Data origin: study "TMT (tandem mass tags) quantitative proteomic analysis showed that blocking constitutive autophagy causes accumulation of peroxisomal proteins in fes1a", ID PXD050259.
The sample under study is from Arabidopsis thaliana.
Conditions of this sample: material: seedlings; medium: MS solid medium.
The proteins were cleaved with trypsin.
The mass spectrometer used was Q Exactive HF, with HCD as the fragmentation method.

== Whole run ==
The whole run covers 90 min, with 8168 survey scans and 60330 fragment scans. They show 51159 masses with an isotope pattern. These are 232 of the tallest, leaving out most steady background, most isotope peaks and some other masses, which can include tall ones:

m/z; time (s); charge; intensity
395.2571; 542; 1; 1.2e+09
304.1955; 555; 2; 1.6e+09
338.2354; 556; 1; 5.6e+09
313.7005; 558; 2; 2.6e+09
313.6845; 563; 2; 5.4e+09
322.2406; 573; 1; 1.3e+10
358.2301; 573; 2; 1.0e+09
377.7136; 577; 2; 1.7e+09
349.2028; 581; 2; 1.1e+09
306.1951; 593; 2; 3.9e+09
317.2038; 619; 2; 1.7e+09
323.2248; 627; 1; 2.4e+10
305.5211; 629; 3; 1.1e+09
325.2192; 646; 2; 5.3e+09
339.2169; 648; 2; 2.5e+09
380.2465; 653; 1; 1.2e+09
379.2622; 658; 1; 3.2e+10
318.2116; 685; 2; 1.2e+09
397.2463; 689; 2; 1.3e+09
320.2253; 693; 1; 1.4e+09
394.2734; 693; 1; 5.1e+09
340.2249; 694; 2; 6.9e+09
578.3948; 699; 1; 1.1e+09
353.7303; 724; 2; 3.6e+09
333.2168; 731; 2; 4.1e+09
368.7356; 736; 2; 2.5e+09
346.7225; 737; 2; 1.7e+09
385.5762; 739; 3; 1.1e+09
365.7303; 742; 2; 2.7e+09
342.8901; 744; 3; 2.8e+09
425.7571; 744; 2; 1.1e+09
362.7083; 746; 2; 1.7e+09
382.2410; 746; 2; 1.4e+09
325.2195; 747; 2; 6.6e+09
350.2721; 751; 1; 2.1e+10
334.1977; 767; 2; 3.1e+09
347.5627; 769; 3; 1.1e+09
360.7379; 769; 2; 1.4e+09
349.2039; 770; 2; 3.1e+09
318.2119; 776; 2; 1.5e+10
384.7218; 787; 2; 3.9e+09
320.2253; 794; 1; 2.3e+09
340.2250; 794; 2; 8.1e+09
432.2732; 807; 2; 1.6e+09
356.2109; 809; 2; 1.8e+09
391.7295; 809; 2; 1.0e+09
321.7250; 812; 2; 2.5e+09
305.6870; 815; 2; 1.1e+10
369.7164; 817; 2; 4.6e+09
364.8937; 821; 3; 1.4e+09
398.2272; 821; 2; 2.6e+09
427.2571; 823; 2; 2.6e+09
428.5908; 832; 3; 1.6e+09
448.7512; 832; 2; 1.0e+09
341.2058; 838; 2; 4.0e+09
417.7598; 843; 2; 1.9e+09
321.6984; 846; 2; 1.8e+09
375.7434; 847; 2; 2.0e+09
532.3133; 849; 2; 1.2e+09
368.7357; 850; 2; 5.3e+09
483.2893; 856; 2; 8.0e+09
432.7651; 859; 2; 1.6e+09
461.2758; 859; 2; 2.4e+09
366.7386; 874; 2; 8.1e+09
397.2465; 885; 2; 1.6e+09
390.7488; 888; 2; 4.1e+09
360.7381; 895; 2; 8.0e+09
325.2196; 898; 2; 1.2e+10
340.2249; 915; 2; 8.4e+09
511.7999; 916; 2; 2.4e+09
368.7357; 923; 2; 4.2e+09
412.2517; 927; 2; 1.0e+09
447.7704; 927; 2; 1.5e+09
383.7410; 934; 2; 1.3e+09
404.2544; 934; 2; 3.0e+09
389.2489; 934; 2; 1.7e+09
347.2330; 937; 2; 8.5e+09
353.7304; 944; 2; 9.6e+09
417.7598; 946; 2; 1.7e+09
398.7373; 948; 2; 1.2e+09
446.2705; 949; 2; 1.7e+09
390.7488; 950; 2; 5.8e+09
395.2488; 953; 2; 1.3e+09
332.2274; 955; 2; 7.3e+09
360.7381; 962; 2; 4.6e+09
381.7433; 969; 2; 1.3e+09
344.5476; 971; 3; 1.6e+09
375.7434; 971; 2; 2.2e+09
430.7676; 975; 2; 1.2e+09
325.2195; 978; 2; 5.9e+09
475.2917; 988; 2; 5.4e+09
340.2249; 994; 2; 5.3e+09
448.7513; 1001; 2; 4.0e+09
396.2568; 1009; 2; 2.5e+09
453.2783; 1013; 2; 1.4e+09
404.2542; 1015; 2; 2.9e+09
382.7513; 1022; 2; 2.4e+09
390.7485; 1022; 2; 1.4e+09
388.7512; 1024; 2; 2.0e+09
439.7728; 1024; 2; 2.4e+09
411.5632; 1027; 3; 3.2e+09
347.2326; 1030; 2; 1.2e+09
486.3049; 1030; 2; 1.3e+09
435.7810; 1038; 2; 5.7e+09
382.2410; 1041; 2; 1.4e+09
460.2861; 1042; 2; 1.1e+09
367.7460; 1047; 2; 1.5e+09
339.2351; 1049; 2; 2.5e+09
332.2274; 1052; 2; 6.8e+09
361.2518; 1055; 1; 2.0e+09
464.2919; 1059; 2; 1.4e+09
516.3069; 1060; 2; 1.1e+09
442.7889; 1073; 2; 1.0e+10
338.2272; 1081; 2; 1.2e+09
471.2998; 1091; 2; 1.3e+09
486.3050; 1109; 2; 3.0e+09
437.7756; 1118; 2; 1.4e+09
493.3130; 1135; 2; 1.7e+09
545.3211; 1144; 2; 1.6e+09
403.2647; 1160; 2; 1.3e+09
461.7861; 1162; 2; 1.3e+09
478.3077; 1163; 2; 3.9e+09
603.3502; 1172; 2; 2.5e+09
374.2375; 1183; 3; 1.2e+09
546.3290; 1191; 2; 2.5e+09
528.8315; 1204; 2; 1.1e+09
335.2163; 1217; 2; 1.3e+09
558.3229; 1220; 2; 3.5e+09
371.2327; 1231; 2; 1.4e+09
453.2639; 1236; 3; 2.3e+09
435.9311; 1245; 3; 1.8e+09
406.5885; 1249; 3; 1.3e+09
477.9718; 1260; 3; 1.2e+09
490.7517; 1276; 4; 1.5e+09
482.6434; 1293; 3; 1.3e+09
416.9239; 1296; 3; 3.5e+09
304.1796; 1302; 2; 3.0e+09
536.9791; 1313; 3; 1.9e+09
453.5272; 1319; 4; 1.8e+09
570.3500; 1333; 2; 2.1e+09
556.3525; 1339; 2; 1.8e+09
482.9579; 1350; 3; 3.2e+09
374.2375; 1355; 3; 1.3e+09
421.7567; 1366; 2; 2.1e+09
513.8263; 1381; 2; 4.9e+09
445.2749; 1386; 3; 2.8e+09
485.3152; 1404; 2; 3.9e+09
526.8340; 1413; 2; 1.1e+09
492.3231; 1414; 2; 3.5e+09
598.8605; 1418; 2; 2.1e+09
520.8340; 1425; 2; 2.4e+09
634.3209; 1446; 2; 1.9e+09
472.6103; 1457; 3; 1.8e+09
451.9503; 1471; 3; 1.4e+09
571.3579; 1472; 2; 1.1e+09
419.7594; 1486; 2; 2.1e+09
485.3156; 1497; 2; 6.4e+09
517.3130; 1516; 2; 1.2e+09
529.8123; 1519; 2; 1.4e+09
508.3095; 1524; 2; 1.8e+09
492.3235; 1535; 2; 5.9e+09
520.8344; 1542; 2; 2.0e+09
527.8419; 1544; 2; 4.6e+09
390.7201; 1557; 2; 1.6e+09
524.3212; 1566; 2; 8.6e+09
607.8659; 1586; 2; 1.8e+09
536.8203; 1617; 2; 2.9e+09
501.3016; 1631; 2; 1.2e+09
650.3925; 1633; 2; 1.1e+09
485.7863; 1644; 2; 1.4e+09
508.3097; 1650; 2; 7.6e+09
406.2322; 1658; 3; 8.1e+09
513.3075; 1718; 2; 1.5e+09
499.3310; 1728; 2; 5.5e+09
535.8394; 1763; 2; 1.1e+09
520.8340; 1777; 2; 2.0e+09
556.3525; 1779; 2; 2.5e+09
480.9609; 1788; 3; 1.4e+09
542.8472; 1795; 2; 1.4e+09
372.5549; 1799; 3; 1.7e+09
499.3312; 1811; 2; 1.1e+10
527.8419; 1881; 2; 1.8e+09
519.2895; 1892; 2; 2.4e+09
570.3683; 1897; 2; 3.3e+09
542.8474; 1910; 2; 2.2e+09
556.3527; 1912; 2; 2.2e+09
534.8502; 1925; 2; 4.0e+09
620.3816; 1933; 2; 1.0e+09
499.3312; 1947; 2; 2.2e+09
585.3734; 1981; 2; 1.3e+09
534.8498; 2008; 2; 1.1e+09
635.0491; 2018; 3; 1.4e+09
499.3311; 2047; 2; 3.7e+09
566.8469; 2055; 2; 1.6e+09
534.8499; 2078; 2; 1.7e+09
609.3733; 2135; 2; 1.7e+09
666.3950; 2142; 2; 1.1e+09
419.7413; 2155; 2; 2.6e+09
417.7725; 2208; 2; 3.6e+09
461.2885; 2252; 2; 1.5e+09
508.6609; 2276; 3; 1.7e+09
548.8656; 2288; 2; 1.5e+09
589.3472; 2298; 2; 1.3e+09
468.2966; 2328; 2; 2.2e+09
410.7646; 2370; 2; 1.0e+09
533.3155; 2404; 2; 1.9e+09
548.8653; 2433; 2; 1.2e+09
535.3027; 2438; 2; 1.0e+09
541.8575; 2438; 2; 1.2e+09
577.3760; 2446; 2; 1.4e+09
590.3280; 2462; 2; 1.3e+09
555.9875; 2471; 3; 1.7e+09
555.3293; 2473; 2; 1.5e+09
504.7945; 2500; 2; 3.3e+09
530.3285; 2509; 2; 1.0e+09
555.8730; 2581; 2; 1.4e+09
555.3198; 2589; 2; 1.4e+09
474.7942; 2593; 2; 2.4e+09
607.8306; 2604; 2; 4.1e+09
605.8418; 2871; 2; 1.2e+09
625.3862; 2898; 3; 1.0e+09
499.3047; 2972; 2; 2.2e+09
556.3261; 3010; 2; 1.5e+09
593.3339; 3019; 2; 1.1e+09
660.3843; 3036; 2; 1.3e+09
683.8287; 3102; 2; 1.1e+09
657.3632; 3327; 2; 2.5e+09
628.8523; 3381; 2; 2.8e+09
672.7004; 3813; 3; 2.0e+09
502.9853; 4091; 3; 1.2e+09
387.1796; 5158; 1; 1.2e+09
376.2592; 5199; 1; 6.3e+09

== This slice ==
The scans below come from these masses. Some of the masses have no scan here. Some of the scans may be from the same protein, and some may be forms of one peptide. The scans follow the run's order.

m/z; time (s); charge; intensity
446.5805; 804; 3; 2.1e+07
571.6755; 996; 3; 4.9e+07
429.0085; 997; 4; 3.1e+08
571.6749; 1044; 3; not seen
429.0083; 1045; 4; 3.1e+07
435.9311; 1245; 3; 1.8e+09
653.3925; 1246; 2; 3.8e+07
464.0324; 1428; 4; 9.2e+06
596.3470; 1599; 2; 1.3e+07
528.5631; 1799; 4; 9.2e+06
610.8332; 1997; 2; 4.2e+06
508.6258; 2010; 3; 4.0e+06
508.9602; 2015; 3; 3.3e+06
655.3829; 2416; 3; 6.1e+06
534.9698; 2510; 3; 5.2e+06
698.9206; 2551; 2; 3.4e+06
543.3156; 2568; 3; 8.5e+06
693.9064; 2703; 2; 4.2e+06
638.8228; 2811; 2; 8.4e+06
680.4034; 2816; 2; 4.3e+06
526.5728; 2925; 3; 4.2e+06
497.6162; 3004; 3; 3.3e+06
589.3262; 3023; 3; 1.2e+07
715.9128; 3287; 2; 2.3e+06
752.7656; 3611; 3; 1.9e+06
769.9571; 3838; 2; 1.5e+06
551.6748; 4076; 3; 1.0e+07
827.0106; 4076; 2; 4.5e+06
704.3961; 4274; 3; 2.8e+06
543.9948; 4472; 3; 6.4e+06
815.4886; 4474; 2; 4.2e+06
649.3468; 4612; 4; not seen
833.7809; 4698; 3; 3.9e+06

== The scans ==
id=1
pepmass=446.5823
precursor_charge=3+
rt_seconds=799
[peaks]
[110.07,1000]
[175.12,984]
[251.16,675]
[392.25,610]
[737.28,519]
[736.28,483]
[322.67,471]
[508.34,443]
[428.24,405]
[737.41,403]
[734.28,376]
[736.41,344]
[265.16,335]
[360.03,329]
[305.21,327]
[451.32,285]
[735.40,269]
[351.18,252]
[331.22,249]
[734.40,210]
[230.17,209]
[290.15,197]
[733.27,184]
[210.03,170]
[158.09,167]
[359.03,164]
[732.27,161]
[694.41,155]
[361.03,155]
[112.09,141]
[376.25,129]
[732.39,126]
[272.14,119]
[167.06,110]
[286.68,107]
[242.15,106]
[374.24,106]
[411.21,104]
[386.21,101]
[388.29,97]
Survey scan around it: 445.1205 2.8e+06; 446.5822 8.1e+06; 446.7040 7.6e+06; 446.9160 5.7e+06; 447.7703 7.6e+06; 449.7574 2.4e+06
Peptide: (+304.21)-SHDGEGK(+304.21) (firm, 99%)
Fragment annotation: 110.07 = imm(H) | 265.16 = b2++ | 305.21 = intact tag | 322.67 = b3++ | 351.18 = b4++ | 392.25 = b1 | 451.32 = y1 | 508.34 = y2 | 694.41 = y4

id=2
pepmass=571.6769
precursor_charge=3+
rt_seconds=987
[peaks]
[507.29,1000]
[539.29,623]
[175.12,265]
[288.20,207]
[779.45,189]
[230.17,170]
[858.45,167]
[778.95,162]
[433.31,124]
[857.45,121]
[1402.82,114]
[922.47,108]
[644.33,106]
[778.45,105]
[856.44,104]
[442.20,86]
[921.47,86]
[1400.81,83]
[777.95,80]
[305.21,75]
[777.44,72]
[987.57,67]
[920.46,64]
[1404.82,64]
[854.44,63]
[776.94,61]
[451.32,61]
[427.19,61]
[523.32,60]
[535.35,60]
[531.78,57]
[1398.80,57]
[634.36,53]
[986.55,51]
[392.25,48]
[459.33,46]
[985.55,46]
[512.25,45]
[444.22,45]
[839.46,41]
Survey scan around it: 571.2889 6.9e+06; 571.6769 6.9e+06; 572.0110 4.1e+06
Peptide: (+304.21)-SHDGEK(+304.21)K(+304.21) (good, 90%)
Fragment annotation: 305.21 = intact tag | 392.25 = b1 | 433.31 = y1-H2O | 451.32 = y1 | 535.35 = y4++ | 644.33 = b3

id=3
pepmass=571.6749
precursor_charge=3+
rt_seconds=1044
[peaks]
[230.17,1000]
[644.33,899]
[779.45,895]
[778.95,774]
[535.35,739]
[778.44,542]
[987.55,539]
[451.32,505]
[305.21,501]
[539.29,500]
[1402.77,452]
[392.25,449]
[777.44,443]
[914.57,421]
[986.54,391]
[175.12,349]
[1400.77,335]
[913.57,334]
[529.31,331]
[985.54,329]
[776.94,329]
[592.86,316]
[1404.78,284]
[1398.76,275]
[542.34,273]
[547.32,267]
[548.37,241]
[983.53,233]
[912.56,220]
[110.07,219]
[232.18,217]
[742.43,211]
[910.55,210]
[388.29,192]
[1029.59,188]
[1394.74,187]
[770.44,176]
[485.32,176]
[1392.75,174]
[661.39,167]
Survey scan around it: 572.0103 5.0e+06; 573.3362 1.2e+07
Same precursor as scan 2. The peaks in common include scan 2's b1, b3, y1 and y4++.
Peptide: (+304.21)-SHDGEK(+304.21)K(+304.21) (good, 95%)
Fragment annotation: 110.07 = imm(H) | 305.21 = intact tag | 392.25 = b1 | 451.32 = y1 | 529.31 = b2 | 535.35 = y4++ | 592.86 = y5++ | 644.33 = b3 | 661.39 = y6++

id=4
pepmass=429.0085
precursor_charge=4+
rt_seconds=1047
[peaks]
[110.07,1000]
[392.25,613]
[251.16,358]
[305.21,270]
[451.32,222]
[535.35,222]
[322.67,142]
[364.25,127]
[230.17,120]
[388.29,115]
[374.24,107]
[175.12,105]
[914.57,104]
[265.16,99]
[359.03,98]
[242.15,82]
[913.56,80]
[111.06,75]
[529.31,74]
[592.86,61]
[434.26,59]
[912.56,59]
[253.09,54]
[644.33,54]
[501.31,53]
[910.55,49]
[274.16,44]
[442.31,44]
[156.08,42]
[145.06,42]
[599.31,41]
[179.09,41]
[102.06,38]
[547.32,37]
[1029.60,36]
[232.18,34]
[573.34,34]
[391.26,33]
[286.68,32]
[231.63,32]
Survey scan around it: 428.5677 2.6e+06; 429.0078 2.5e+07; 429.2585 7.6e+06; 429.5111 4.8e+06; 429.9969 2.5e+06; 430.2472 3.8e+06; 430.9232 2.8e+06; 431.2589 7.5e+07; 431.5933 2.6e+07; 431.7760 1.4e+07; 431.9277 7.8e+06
Same neutral mass as scan 3, at another charge and at about the same time. The peaks in common include that scan's b1, b2, b3, y1, y4++ and y5++.
Peptide: (+304.21)-SHDGEK(+304.21)K(+304.21) (firm, 99%)
Fragment annotation: 102.06 = imm(E) | 110.07 = imm(H) | 253.09 = int HD | 265.16 = b2++ | 305.21 = intact tag | 322.67 = b3++ | 364.25 = a1 | 392.25 = b1 | 442.31 = y2++ | 451.32 = y1 | 501.31 = a2 | 529.31 = b2 | 535.35 = y4++ | 592.86 = y5++ | 644.33 = b3

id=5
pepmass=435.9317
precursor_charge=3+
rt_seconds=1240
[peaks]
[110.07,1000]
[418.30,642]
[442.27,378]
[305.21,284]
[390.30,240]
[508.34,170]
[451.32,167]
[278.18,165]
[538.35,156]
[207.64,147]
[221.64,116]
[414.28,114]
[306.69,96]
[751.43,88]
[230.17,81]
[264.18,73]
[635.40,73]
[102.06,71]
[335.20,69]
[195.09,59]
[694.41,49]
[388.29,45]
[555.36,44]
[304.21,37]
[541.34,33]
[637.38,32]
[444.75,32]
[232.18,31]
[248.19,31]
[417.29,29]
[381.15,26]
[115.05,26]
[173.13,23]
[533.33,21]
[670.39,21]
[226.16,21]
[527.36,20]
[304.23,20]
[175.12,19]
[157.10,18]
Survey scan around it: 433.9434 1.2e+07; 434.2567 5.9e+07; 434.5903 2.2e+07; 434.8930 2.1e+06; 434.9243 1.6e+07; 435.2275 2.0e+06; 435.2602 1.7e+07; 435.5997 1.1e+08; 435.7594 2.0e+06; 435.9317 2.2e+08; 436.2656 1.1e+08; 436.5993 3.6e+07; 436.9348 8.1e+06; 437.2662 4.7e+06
Peptide: (+304.21)-IHGGEGK(+304.21) (firm, 99%)
Fragment annotation: 102.06 = imm(E) | 110.07 = imm(H) | 115.05 = int GG | 195.09 = int HG | 226.16 = y1++ | 278.18 = b2++ | 305.21 = intact tag | 306.69 = b3++ | 335.20 = b4++ | 381.15 = int HGGE | 390.30 = a1 | 418.30 = b1 | 444.75 = y6++ | 451.32 = y1 | 508.34 = y2 | 527.36 = a2 | 555.36 = b2 | 637.38 = y3 | 694.41 = y4 | 751.43 = y5

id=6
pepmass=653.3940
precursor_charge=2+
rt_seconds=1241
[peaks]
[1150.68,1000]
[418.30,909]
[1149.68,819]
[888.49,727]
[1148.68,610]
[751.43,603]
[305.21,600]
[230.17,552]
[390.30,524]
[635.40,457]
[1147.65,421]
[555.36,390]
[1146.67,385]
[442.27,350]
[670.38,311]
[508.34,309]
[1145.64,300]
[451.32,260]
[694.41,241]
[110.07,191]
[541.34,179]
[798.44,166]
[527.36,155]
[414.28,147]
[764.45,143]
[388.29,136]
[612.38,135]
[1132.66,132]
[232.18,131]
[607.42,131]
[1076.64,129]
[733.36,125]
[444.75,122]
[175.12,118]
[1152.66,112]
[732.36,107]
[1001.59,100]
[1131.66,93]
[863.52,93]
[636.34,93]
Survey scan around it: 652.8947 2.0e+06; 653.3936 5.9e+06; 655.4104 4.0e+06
The same neutral mass as scan 5, at another charge and at about the same time. Recurring here: scan 5's b1, b2, y1, y2, y4, y5 and y6++.
Peptide: (+304.21)-IHGGEGK(+304.21) (firm, 99%)
Fragment annotation: 110.07 = imm(H) | 305.21 = intact tag | 390.30 = a1 | 418.30 = b1 | 444.75 = y6++ | 451.32 = y1 | 508.34 = y2 | 527.36 = a2 | 555.36 = b2 | 612.38 = b3 | 694.41 = y4 | 751.43 = y5 | 798.44 = b5 | 888.49 = y6

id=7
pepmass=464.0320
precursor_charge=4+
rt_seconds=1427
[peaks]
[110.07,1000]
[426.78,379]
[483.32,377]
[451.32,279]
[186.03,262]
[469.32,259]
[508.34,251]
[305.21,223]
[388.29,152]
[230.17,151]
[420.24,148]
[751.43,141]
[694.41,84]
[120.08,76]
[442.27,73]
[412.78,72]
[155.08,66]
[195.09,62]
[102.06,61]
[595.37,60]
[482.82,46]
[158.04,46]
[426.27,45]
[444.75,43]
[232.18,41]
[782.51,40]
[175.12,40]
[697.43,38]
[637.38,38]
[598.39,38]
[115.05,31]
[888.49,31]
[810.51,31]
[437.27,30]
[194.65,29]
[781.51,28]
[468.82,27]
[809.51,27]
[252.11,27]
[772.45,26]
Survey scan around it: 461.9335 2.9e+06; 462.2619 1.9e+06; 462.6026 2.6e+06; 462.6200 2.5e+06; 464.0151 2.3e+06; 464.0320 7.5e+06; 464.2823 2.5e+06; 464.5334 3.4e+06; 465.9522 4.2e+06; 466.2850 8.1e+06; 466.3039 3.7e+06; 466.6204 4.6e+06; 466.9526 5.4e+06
Relative to scan 6, the neutral mass is about 547.33 Da heavier. Shared peaks include scan 6's y1, y2, y4, y5, y6 and y6++.
Peptide: (+304.21)-DK(+304.21)IHGGEGK(+304.21) (firm, 99%)
Fragment annotation: 102.06 = imm(E) | 110.07 = imm(H) | 115.05 = int GG | 195.09 = int HG | 252.11 = int HGG | 305.21 = intact tag | 420.24 = b1 | 426.78 = b2++ | 444.75 = y6++ | 451.32 = y1 | 483.32 = b3++ | 508.34 = y2 | 637.38 = y3 | 694.41 = y4 | 751.43 = y5 | 888.49 = y6

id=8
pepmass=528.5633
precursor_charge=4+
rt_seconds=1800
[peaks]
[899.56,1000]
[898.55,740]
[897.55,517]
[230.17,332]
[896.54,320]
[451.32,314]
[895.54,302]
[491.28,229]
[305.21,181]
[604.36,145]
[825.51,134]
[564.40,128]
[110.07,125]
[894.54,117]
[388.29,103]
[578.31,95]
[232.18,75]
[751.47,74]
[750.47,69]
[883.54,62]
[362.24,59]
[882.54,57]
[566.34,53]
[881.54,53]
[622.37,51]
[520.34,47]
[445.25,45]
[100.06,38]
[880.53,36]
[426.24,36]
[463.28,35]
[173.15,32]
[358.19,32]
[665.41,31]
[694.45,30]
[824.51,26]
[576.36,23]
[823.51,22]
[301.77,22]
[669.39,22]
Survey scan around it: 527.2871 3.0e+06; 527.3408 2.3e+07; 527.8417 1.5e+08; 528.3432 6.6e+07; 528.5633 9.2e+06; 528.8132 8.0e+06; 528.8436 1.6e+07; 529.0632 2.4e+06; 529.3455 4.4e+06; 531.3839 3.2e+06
Peptide: (+304.21)-SGEHK(+304.21)EGIVDK(+304.21) (good, 90%)
Fragment annotation: 110.07 = imm(H) | 305.21 = intact tag | 358.19 = b4++ | 426.24 = b6+++ | 445.25 = b7+++ | 451.32 = y1 | 566.34 = y2 | 578.31 = b3 | 665.41 = y3

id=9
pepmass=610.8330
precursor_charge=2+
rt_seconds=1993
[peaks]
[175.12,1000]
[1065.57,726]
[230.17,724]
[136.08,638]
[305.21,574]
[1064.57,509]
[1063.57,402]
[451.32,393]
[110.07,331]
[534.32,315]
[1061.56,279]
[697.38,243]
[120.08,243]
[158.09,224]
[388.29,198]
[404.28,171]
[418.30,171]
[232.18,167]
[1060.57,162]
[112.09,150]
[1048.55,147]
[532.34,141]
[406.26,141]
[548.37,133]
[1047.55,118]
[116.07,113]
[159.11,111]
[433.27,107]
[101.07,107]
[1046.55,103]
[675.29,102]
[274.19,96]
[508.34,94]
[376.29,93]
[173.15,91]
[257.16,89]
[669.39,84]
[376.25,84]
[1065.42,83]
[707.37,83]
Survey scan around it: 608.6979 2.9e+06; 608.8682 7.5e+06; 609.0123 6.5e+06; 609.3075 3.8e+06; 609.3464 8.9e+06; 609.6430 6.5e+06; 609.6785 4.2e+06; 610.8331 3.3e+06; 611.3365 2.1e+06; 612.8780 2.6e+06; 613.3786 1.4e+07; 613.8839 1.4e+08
Peptide: (+304.21)-TQYYSVR (firm, 99%)
Fragment annotation: 101.07 = imm(Q) | 112.09 = imm(R-NH3) | 136.08 = imm(Y) | 158.09 = y1-NH3 | 175.12 = y1 | 257.16 = y2-NH3 | 274.19 = y2 | 305.21 = intact tag | 406.26 = b1 | 534.32 = b2 | 669.39 = a3 | 697.38 = b3 | 1046.55 = b6 | 1047.55 = b6 13C | 1048.55 = b6 13C2

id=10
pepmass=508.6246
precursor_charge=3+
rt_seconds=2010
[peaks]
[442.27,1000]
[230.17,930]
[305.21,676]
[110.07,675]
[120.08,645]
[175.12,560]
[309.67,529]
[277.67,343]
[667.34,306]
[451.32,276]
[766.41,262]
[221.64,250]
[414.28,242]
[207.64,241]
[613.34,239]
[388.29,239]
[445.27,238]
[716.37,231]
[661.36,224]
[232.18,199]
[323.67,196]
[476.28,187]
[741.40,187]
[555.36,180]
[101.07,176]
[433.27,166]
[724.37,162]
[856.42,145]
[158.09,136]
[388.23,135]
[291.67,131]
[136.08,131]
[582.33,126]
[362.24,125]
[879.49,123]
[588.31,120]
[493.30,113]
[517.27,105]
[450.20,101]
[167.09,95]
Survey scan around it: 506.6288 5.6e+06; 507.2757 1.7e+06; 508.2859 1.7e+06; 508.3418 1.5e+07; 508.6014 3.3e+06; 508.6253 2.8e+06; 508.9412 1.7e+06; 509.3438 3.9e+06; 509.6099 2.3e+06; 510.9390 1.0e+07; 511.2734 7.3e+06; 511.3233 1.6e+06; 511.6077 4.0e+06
Peptide: (+304.21)-HLLDQGGPVQR (firm, 99%)
Fragment annotation: 101.07 = imm(Q) | 110.07 = imm(H) | 158.09 = y1-NH3 | 175.12 = y1 | 221.64 = b1++ | 305.21 = intact tag | 414.28 = a1 | 442.27 = b1 | 555.36 = b2 | 613.34 = y6 | 724.37 = y7-NH3 | 741.40 = y7 | 856.42 = y8

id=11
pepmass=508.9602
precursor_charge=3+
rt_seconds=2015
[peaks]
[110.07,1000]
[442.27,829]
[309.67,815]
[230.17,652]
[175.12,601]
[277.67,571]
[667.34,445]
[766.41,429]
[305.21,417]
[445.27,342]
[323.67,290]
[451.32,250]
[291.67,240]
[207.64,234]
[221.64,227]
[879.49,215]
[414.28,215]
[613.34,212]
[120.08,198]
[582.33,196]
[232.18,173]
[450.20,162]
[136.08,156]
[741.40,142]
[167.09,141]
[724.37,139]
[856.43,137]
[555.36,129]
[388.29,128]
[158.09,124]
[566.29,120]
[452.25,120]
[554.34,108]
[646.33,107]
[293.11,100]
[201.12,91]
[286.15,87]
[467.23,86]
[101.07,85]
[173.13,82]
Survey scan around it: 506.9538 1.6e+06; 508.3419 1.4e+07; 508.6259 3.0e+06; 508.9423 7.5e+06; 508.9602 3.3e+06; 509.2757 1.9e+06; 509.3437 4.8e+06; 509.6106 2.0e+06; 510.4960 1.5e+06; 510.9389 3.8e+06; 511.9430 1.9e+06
Peptide: (+304.21)-HLLDQGGPVQR at M+1 (firm, 99%)
Fragment annotation: 101.07 = imm(Q) | 110.07 = imm(H) | 158.09 = y1-NH3 | 175.12 = y1 | 221.64 = b1++ | 286.15 = y2-NH3 | 305.21 = intact tag | 414.28 = a1 | 442.27 = b1 | 555.36 = b2 | 613.34 = y6 | 724.37 = y7-NH3 | 741.40 = y7 | 856.43 = y8

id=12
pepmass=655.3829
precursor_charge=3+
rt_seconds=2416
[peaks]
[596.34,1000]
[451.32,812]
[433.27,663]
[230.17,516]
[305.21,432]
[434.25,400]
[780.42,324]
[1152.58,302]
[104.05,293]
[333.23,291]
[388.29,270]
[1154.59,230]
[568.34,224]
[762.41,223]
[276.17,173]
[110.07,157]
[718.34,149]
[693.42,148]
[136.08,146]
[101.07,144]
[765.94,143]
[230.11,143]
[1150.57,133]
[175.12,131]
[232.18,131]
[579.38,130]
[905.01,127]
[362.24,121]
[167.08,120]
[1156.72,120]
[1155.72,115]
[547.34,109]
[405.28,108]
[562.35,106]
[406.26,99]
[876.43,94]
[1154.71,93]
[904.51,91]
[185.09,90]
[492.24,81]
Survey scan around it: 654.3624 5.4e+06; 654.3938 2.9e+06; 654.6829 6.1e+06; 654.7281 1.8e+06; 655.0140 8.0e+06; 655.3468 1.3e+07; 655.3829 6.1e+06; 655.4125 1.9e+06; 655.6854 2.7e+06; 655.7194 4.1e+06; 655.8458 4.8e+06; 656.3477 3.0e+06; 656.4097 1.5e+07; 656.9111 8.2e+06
Peptide: (+304.21)-EPALVK(+304.21)PESETR (good, 90%)
Fragment annotation: 175.12 = y1 | 276.17 = y2 | 305.21 = intact tag | 406.26 = a1 | 434.25 = b1 | 492.24 = y4 | 718.34 = y6 | 765.94 = y11++

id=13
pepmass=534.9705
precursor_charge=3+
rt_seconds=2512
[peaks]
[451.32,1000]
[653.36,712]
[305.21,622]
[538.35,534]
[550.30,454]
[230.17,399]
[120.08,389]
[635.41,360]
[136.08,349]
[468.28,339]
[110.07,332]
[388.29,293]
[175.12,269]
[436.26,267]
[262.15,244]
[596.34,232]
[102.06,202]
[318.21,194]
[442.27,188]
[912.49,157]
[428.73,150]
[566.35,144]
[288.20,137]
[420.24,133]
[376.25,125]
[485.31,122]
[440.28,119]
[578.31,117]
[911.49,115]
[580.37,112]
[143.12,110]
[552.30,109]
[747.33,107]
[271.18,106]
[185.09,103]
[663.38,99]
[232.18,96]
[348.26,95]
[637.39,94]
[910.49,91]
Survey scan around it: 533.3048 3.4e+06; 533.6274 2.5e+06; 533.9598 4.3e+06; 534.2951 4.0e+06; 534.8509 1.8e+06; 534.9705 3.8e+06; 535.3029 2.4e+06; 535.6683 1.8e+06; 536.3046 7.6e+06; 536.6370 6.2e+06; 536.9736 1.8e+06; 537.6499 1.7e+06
Peptide: (+304.21)-YQGISDPSK(+304.21) (firm, 99%)
Fragment annotation: 136.08 = imm(Y) | 305.21 = intact tag | 318.21 = y3++ | 440.28 = a1 | 451.32 = y1 | 468.28 = b1 | 538.35 = y2 | 596.34 = b2 | 635.41 = y3 | 653.36 = b3

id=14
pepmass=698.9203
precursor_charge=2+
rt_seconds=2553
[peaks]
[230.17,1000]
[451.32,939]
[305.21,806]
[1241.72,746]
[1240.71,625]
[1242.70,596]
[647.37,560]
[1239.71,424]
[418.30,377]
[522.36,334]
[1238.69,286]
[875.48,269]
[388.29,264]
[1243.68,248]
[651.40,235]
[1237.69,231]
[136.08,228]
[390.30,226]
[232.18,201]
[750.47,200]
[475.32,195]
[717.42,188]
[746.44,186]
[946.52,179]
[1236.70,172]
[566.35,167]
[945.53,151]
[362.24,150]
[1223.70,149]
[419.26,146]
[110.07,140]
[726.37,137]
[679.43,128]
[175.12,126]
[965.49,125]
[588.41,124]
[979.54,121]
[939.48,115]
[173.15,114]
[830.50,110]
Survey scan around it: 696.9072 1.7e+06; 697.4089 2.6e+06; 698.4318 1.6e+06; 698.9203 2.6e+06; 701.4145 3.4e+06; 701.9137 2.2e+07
Peptide: (+304.21)-INDVEAK(+304.21) (firm, 99%)
Fragment annotation: 305.21 = intact tag | 390.30 = a1 | 418.30 = b1 | 451.32 = y1 | 522.36 = y2 | 647.37 = b3 | 651.40 = y3 | 746.44 = b4 | 750.47 = y4 | 875.48 = b5 | 946.52 = b6 | 979.54 = y6

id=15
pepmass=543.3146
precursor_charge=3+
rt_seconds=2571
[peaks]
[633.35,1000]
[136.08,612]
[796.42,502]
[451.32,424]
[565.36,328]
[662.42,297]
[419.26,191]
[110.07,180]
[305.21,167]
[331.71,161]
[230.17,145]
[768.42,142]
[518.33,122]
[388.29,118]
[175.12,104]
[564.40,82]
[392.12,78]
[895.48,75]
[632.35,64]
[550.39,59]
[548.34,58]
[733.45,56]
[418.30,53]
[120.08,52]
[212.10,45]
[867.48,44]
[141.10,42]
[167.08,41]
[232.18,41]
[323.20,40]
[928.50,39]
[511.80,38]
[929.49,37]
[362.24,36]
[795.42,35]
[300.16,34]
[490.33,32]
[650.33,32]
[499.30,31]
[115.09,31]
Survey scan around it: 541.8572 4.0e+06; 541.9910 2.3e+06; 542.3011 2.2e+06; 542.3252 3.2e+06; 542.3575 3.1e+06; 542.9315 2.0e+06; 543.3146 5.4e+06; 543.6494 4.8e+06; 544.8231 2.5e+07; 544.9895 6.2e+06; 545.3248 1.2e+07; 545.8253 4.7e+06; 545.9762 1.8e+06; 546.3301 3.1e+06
Peptide: (+304.21)-NVDYVAPNK(+304.21) (firm, 99%)
Fragment annotation: 136.08 = imm(Y) | 212.10 = int PN | 305.21 = intact tag | 323.20 = y3-NH3++ | 331.71 = y3++ | 419.26 = b1 | 451.32 = y1 | 490.33 = a2 | 518.33 = b2 | 548.34 = y2-NH3 | 565.36 = y2 | 633.35 = b3 | 662.42 = y3 | 733.45 = y4 | 768.42 = a4 | 796.42 = b4 | 867.48 = a5 | 895.48 = b5

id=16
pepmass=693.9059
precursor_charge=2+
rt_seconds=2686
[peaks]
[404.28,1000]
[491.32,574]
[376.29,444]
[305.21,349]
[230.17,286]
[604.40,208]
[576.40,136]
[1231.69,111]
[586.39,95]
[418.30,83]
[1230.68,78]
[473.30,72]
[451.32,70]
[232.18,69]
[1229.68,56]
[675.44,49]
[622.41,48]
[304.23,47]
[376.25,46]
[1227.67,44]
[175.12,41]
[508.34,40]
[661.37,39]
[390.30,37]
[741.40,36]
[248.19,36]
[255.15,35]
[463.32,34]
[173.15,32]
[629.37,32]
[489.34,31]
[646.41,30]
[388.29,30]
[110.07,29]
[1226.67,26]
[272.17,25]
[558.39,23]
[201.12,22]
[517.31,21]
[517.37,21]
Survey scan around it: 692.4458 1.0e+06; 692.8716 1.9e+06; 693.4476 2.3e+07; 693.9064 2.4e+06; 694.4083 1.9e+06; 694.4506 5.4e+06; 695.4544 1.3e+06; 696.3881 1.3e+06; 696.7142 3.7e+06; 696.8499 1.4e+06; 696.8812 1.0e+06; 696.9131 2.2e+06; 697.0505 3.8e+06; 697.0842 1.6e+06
Peptide: (+304.21)-LVEINNQPR (good, 90%)
Fragment annotation: 175.12 = y1 | 255.15 = y2-NH3 | 272.17 = y2 | 305.21 = intact tag | 390.30 = a1 | 418.30 = b1 | 517.37 = b2 | 646.41 = b3 | 741.40 = y6

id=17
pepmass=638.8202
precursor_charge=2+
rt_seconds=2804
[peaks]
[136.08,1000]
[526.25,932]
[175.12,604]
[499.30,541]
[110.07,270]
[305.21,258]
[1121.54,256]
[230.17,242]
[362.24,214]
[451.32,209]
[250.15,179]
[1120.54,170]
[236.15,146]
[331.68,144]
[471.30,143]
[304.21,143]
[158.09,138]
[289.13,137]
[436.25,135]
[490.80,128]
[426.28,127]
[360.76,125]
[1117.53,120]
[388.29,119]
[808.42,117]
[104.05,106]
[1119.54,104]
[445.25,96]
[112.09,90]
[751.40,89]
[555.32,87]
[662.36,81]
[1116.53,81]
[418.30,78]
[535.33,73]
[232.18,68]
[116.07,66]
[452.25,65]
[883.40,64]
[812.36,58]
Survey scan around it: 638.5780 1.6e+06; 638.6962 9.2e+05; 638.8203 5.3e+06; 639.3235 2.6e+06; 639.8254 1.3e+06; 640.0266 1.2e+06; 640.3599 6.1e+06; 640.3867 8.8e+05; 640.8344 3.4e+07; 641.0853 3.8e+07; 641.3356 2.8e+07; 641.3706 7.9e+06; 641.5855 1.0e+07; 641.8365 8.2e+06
Peptide: (+304.21)-MVTDGYMR (firm, 99%)
Fragment annotation: 104.05 = imm(M) | 112.09 = imm(R-NH3) | 136.08 = imm(Y) | 158.09 = y1-NH3 | 175.12 = y1 | 289.13 = y2-NH3 | 305.21 = intact tag | 436.25 = b1 | 526.25 = y4 | 535.33 = b2 | 751.40 = b4 | 808.42 = b5

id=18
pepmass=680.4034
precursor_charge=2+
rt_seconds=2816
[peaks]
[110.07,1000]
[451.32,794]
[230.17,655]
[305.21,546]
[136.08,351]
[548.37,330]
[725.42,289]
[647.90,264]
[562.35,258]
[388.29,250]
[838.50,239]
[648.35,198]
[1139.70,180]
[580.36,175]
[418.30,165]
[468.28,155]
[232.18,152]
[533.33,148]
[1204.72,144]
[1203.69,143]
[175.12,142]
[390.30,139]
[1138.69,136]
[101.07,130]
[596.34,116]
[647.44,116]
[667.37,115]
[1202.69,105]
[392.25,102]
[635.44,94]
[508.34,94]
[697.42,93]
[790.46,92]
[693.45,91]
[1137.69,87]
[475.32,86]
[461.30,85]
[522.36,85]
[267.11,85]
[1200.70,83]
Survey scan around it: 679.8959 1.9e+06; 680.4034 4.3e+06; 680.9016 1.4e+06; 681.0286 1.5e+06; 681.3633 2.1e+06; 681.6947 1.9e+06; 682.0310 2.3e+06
Peptide: none found

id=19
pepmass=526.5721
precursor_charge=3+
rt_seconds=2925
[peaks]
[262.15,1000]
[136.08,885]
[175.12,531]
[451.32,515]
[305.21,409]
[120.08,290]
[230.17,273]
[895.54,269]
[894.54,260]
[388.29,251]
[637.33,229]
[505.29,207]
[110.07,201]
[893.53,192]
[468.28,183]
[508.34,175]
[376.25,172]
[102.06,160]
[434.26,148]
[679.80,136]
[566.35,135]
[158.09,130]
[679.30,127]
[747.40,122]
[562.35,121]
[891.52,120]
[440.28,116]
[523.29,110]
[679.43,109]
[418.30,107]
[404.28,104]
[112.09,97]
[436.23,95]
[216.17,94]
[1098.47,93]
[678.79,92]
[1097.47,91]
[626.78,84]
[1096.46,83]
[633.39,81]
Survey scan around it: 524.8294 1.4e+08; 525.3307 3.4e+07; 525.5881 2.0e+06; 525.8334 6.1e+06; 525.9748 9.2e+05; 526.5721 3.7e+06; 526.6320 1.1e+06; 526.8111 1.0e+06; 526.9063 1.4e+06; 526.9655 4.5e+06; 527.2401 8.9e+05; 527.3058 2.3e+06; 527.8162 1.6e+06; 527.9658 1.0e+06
Peptide: no confident match

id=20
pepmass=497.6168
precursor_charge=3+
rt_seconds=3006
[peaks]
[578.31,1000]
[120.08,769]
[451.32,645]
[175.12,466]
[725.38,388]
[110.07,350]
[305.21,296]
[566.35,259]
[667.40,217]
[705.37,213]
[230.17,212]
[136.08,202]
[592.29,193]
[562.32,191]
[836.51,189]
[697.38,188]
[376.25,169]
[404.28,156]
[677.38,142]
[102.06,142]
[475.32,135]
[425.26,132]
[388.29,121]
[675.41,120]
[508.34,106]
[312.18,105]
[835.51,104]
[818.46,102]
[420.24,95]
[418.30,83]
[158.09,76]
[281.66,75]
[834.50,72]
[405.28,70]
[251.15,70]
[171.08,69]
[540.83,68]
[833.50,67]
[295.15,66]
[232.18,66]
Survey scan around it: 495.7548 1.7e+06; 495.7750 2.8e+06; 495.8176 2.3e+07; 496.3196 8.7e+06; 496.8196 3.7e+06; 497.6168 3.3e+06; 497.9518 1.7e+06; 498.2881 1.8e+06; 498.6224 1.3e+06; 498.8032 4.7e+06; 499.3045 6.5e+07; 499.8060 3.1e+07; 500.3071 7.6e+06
Peptide: (+304.21)-ASDFVTDK(+304.21) (firm, 99%)
Fragment annotation: 120.08 = imm(F) | 305.21 = intact tag | 376.25 = b1 | 451.32 = y1 | 566.35 = y2 | 578.31 = b3 | 667.40 = y3 | 697.38 = a4 | 725.38 = b4

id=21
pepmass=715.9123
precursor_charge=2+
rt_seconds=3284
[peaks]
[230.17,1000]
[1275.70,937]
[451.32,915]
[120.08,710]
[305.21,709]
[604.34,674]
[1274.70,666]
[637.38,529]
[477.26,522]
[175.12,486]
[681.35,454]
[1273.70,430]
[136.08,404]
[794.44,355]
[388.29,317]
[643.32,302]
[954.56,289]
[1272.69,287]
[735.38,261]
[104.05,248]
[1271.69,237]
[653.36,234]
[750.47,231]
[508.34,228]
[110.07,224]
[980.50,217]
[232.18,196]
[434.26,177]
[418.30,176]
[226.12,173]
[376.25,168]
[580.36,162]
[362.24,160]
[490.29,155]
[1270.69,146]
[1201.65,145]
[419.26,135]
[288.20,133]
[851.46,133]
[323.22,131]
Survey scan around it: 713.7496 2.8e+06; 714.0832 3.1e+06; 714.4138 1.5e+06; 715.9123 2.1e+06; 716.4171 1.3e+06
Peptide: (+304.21)-GDGFLGEK(+304.21) (firm, 99%)
Fragment annotation: 120.08 = imm(F) | 305.21 = intact tag | 362.24 = b1 | 451.32 = y1 | 477.26 = b2 | 580.36 = y2 | 637.38 = y3 | 653.36 = a4 | 681.35 = b4 | 750.47 = y4 | 794.44 = b5 | 851.46 = b6 | 954.56 = y6 | 980.50 = b7

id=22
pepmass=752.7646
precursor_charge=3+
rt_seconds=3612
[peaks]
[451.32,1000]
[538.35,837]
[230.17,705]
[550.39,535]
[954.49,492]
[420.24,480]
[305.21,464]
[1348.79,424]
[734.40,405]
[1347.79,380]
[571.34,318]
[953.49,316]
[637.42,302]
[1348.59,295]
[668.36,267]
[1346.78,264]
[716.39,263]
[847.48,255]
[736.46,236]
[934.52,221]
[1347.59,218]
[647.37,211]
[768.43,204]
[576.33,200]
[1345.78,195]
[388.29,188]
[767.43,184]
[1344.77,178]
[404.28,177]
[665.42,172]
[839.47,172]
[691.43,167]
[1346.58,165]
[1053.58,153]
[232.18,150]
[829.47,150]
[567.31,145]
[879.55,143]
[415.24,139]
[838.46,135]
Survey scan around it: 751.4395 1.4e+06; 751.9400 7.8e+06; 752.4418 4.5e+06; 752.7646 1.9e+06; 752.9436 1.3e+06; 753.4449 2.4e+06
Peptide: (+304.21)-AAEASLSSQQVELVSK(+304.21) at M+1 (firm, 98%)
Fragment annotation: 305.21 = intact tag | 451.32 = y1 | 538.35 = y2 | 576.33 = b3 | 637.42 = y3 | 647.37 = b4 | 716.39 = b5-H2O | 734.40 = b5 | 829.47 = b6-H2O | 847.48 = b6 | 879.55 = y5 | 934.52 = b7

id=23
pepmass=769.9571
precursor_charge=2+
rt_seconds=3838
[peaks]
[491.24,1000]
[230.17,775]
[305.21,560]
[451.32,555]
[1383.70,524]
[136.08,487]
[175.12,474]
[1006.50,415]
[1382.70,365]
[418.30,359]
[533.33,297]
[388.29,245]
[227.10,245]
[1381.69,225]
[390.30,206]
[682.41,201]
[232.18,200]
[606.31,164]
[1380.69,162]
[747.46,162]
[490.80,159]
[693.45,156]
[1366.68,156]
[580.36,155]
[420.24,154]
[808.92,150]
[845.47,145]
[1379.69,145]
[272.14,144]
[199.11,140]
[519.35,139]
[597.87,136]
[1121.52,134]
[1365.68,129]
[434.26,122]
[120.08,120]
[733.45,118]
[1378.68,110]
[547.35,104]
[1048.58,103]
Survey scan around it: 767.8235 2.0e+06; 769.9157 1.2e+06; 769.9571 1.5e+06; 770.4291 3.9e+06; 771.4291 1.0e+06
Peptide: unassigned
A peptide near this m/z would explain some peaks: (+304.21)-IDITVSDAMNR [z=2] - 175.12 = y1 | 491.24 = y4 | 533.33 = b2 | 747.46 = b4 | 1006.50 = y9 | 1048.58 = b7 | 1121.52 = y10

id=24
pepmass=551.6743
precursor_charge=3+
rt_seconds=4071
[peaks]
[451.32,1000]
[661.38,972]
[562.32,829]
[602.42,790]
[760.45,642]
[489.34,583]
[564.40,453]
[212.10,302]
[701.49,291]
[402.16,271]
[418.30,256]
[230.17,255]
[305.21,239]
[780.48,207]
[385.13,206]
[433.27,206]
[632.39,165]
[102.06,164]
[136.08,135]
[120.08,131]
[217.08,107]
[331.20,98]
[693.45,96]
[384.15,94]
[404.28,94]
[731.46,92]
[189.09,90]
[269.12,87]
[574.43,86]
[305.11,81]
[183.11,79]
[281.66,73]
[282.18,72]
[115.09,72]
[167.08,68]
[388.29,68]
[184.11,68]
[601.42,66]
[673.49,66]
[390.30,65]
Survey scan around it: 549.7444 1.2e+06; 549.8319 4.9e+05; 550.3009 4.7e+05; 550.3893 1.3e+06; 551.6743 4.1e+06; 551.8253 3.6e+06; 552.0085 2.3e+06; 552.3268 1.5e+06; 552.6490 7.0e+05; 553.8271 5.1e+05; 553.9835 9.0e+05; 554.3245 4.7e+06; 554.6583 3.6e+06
Peptide: (+304.21)-QEVVLSELK(+304.21) (firm, 99%)
Fragment annotation: 102.06 = imm(E) | 189.09 = int SE-CO | 217.08 = int SE | 305.21 = intact tag | 433.27 = b1 | 451.32 = y1 | 562.32 = b2 | 564.40 = y2 | 661.38 = b3 | 693.45 = y3 | 760.45 = b4 | 780.48 = y4

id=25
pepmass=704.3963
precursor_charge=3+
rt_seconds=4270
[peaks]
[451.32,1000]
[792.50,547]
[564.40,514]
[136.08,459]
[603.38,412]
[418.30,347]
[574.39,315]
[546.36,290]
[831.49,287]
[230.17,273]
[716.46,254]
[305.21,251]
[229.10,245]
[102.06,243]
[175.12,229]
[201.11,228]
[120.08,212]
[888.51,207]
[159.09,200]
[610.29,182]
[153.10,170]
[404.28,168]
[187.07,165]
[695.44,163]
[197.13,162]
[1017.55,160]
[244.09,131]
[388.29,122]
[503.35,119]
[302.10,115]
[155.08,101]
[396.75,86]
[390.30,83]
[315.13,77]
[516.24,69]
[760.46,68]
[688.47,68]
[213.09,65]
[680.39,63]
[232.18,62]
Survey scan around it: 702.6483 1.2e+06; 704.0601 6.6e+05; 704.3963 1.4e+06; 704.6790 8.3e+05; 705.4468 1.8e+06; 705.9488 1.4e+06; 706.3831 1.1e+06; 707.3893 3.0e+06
Peptide: (+304.21)-LQGLDGEATEPMIK(+304.21) at M+1 (firm, 99%)
Fragment annotation: 102.06 = imm(E) | 187.07 = int GE | 201.11 = int PM-CO | 229.10 = int PM | 302.10 = int DGE | 305.21 = intact tag | 390.30 = a1 | 396.75 = y4++ | 418.30 = b1 | 451.32 = y1 | 546.36 = b2 | 564.40 = y2 | 603.38 = b3 | 688.47 = a4 | 695.44 = y3 | 716.46 = b4 | 792.50 = y4 | 831.49 = b5 | 888.51 = b6 | 1017.55 = b7

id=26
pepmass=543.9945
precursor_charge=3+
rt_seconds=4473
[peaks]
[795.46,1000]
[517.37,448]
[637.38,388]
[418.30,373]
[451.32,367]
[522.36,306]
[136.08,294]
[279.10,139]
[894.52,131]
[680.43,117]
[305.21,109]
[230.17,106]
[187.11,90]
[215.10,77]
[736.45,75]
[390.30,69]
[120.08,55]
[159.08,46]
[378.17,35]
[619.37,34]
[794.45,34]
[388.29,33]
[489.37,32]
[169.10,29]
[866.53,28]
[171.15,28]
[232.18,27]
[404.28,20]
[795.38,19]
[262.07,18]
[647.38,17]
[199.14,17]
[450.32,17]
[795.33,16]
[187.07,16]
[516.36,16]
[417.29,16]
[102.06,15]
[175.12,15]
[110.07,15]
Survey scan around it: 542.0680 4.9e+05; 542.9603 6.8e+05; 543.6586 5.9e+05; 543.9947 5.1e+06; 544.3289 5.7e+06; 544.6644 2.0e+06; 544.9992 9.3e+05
Peptide: (+304.21)-LVYDVVDAK(+304.21) (firm, 99%)
Fragment annotation: 136.08 = imm(Y) | 159.08 = int DA-CO | 171.15 = int VV-CO | 187.07 = int DA | 187.11 = int DV-CO | 199.14 = int VV | 215.10 = int DV | 279.10 = int YD | 305.21 = intact tag | 378.17 = int VYD | 390.30 = a1 | 418.30 = b1 | 451.32 = y1 | 489.37 = a2 | 517.37 = b2 | 522.36 = y2 | 619.37 = y3-H2O | 637.38 = y3 | 680.43 = b3 | 736.45 = y4 | 795.46 = b4 | 866.53 = a5 | 894.52 = b5

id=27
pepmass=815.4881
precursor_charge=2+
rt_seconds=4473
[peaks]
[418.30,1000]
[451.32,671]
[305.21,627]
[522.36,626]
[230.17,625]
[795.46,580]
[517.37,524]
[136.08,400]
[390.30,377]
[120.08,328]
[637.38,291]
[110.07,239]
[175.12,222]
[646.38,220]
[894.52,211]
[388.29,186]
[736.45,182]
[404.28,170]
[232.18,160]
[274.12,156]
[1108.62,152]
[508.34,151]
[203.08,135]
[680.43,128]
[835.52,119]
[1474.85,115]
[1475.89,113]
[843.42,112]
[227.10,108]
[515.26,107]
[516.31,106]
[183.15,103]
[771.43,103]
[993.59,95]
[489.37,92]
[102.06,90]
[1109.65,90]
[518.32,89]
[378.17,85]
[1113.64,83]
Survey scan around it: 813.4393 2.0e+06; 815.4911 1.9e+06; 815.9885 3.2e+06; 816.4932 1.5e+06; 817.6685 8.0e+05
Same neutral mass as scan 26, in a different charge state and at about the same time. Shared peaks include scan 26's b2, b3, b4, b5, y1, y2, y3 and y4.
Peptide: (+304.21)-LVYDVVDAK(+304.21) (firm, 99%)
Fragment annotation: 136.08 = imm(Y) | 305.21 = intact tag | 378.17 = int VYD | 390.30 = a1 | 418.30 = b1 | 451.32 = y1 | 489.37 = a2 | 517.37 = b2 | 522.36 = y2 | 637.38 = y3 | 680.43 = b3 | 736.45 = y4 | 795.46 = b4 | 835.52 = y5 | 894.52 = b5 | 993.59 = b6 | 1108.62 = b7

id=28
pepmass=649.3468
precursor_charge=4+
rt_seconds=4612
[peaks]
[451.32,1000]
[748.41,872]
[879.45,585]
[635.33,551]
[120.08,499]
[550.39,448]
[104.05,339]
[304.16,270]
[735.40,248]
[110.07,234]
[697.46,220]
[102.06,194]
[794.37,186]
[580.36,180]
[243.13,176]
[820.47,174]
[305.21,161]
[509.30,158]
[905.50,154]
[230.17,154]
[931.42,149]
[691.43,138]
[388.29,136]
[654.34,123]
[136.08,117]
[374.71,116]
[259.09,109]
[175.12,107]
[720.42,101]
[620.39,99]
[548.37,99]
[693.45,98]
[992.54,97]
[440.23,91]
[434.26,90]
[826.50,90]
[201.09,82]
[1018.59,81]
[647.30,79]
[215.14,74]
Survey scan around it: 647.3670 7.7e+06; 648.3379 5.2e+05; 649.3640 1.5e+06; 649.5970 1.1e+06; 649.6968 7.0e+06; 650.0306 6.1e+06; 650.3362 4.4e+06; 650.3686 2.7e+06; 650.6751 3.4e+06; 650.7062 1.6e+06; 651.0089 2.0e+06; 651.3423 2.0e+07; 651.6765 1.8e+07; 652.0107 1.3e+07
Peptide: (+304.21)-EGYPLVDIMTGENEPPPK(+304.21) (tentative, 60%)
Fragment annotation: 102.06 = imm(E) | 104.05 = imm(M) | 136.08 = imm(Y) | 305.21 = intact tag | 434.26 = b1 | 451.32 = y1 | 548.37 = y2 | 654.34 = b3
Further peaks fit a co-eluting peptide: (+304.21)-GFPEVALHFVEDER [z=3] - 175.12 = y1 | 304.16 = y2 | 509.30 = b2 | 647.30 = y5 | 735.40 = b4 | 794.37 = y6 | 905.50 = b6 | 931.42 = y7 | 1018.59 = b7

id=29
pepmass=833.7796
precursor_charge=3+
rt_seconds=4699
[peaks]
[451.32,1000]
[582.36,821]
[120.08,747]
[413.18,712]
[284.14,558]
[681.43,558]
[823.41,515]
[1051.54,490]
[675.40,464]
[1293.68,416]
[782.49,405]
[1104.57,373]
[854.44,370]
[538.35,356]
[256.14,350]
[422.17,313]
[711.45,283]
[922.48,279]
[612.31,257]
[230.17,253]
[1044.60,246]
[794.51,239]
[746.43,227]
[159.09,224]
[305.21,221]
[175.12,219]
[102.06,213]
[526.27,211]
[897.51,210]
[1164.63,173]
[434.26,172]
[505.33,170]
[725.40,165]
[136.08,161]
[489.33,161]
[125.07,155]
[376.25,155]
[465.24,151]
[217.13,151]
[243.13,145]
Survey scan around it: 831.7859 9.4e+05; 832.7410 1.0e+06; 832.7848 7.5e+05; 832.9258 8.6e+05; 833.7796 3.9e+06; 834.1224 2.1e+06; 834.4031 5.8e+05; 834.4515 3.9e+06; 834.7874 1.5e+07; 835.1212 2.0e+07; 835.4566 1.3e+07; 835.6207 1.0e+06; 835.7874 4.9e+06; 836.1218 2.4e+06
Peptide: (+304.21)-EGTSSGVELEPWEIVMK(+304.21) (good, 90%)
Fragment annotation: 102.06 = imm(E) | 159.09 = imm(W) | 305.21 = intact tag | 413.18 = int EPW | 434.26 = b1 | 451.32 = y1 | 526.27 = int LEPW | 582.36 = y2 | 681.43 = y3 | 794.51 = y4 | 823.41 = b6 | 922.48 = b7

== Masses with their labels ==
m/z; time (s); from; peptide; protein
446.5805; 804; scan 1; (+304.21)-SHDGEGK(+304.21); HIRD11
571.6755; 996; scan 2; (+304.21)-SHDGEK(+304.21)K(+304.21); HIRD11
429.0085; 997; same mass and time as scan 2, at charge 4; (+304.21)-SHDGEK(+304.21)K(+304.21); HIRD11
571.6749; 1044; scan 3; (+304.21)-SHDGEK(+304.21)K(+304.21); HIRD11
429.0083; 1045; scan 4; (+304.21)-SHDGEK(+304.21)K(+304.21); HIRD11
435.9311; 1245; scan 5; (+304.21)-IHGGEGK(+304.21); HIRD11
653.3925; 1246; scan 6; (+304.21)-IHGGEGK(+304.21); HIRD11
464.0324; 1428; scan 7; (+304.21)-DK(+304.21)IHGGEGK(+304.21); HIRD11
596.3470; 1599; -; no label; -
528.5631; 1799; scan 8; (+304.21)-SGEHK(+304.21)EGIVDK(+304.21); HIRD11
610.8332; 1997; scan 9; (+304.21)-TQYYSVR; BIG
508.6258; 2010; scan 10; (+304.21)-HLLDQGGPVQR; BIG
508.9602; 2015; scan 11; (+304.21)-HLLDQGGPVQR at M+1; BIG
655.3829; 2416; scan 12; (+304.21)-EPALVK(+304.21)PESETR; HHT1
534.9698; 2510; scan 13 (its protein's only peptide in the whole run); (+304.21)-YQGISDPSK(+304.21); Fe2OG dioxygenase domain-containing protein (A0A654EG28) (rests on one peptide)
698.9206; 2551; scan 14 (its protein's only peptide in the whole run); (+304.21)-INDVEAK(+304.21); NAA10 (rests on one peptide)
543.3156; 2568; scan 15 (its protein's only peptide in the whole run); (+304.21)-NVDYVAPNK(+304.21); ACX2 (rests on one peptide)
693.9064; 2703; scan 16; (+304.21)-LVEINNQPR; NAPRT1 (or a close relative)
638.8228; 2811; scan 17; (+304.21)-MVTDGYMR; HHT1
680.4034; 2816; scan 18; no label; -
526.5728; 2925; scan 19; no label; -
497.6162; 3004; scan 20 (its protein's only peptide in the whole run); (+304.21)-ASDFVTDK(+304.21); COR15A (or a close relative) (rests on one peptide)
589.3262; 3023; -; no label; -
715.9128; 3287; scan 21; (+304.21)-GDGFLGEK(+304.21); BIG
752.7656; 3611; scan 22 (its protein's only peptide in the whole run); (+304.21)-AAEASLSSQQVELVSK(+304.21) at M+1; CSK (rests on one peptide)
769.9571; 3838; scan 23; no label; -
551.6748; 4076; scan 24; (+304.21)-QEVVLSELK(+304.21); BIG
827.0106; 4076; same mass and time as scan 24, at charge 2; (+304.21)-QEVVLSELK(+304.21); BIG
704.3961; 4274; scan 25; (+304.21)-LQGLDGEATEPMIK(+304.21) at M+1; BIG
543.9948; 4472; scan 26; (+304.21)-LVYDVVDAK(+304.21); HHT1
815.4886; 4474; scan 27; (+304.21)-LVYDVVDAK(+304.21); HHT1
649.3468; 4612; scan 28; (+304.21)-EGYPLVDIMTGENEPPPK(+304.21) (uncertain); NAPRT1 (or a close relative), if the peptide is right
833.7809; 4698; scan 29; (+304.21)-EGTSSGVELEPWEIVMK(+304.21); BIG

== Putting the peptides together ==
- Scans 1, 2, 3, 4, 5, 6, 7 and 8: 5 peptides of Dehydrin HIRD11 (HIRD11, Q9SLJ2). These scans cover residues 38-48 and 51-73 of its 98 residues.
- Scans 9, 10, 11, 21, 24, 25 and 29: 6 peptides of Auxin transport protein BIG (BIG, Q9SRU2). These scans cover residues 2366-2374, 3037-3043, 4272-4285, 4631-4638, 4867-4877 and 5021-5037 of its 5098 residues.
- Scans 12, 17, 26 and 27: 3 peptides of Omega-hydroxypalmitate O-feruloyl transferase (HHT1, Q94CD1). These scans cover residues 37-48, 148-156 and 364-371 of its 457 residues.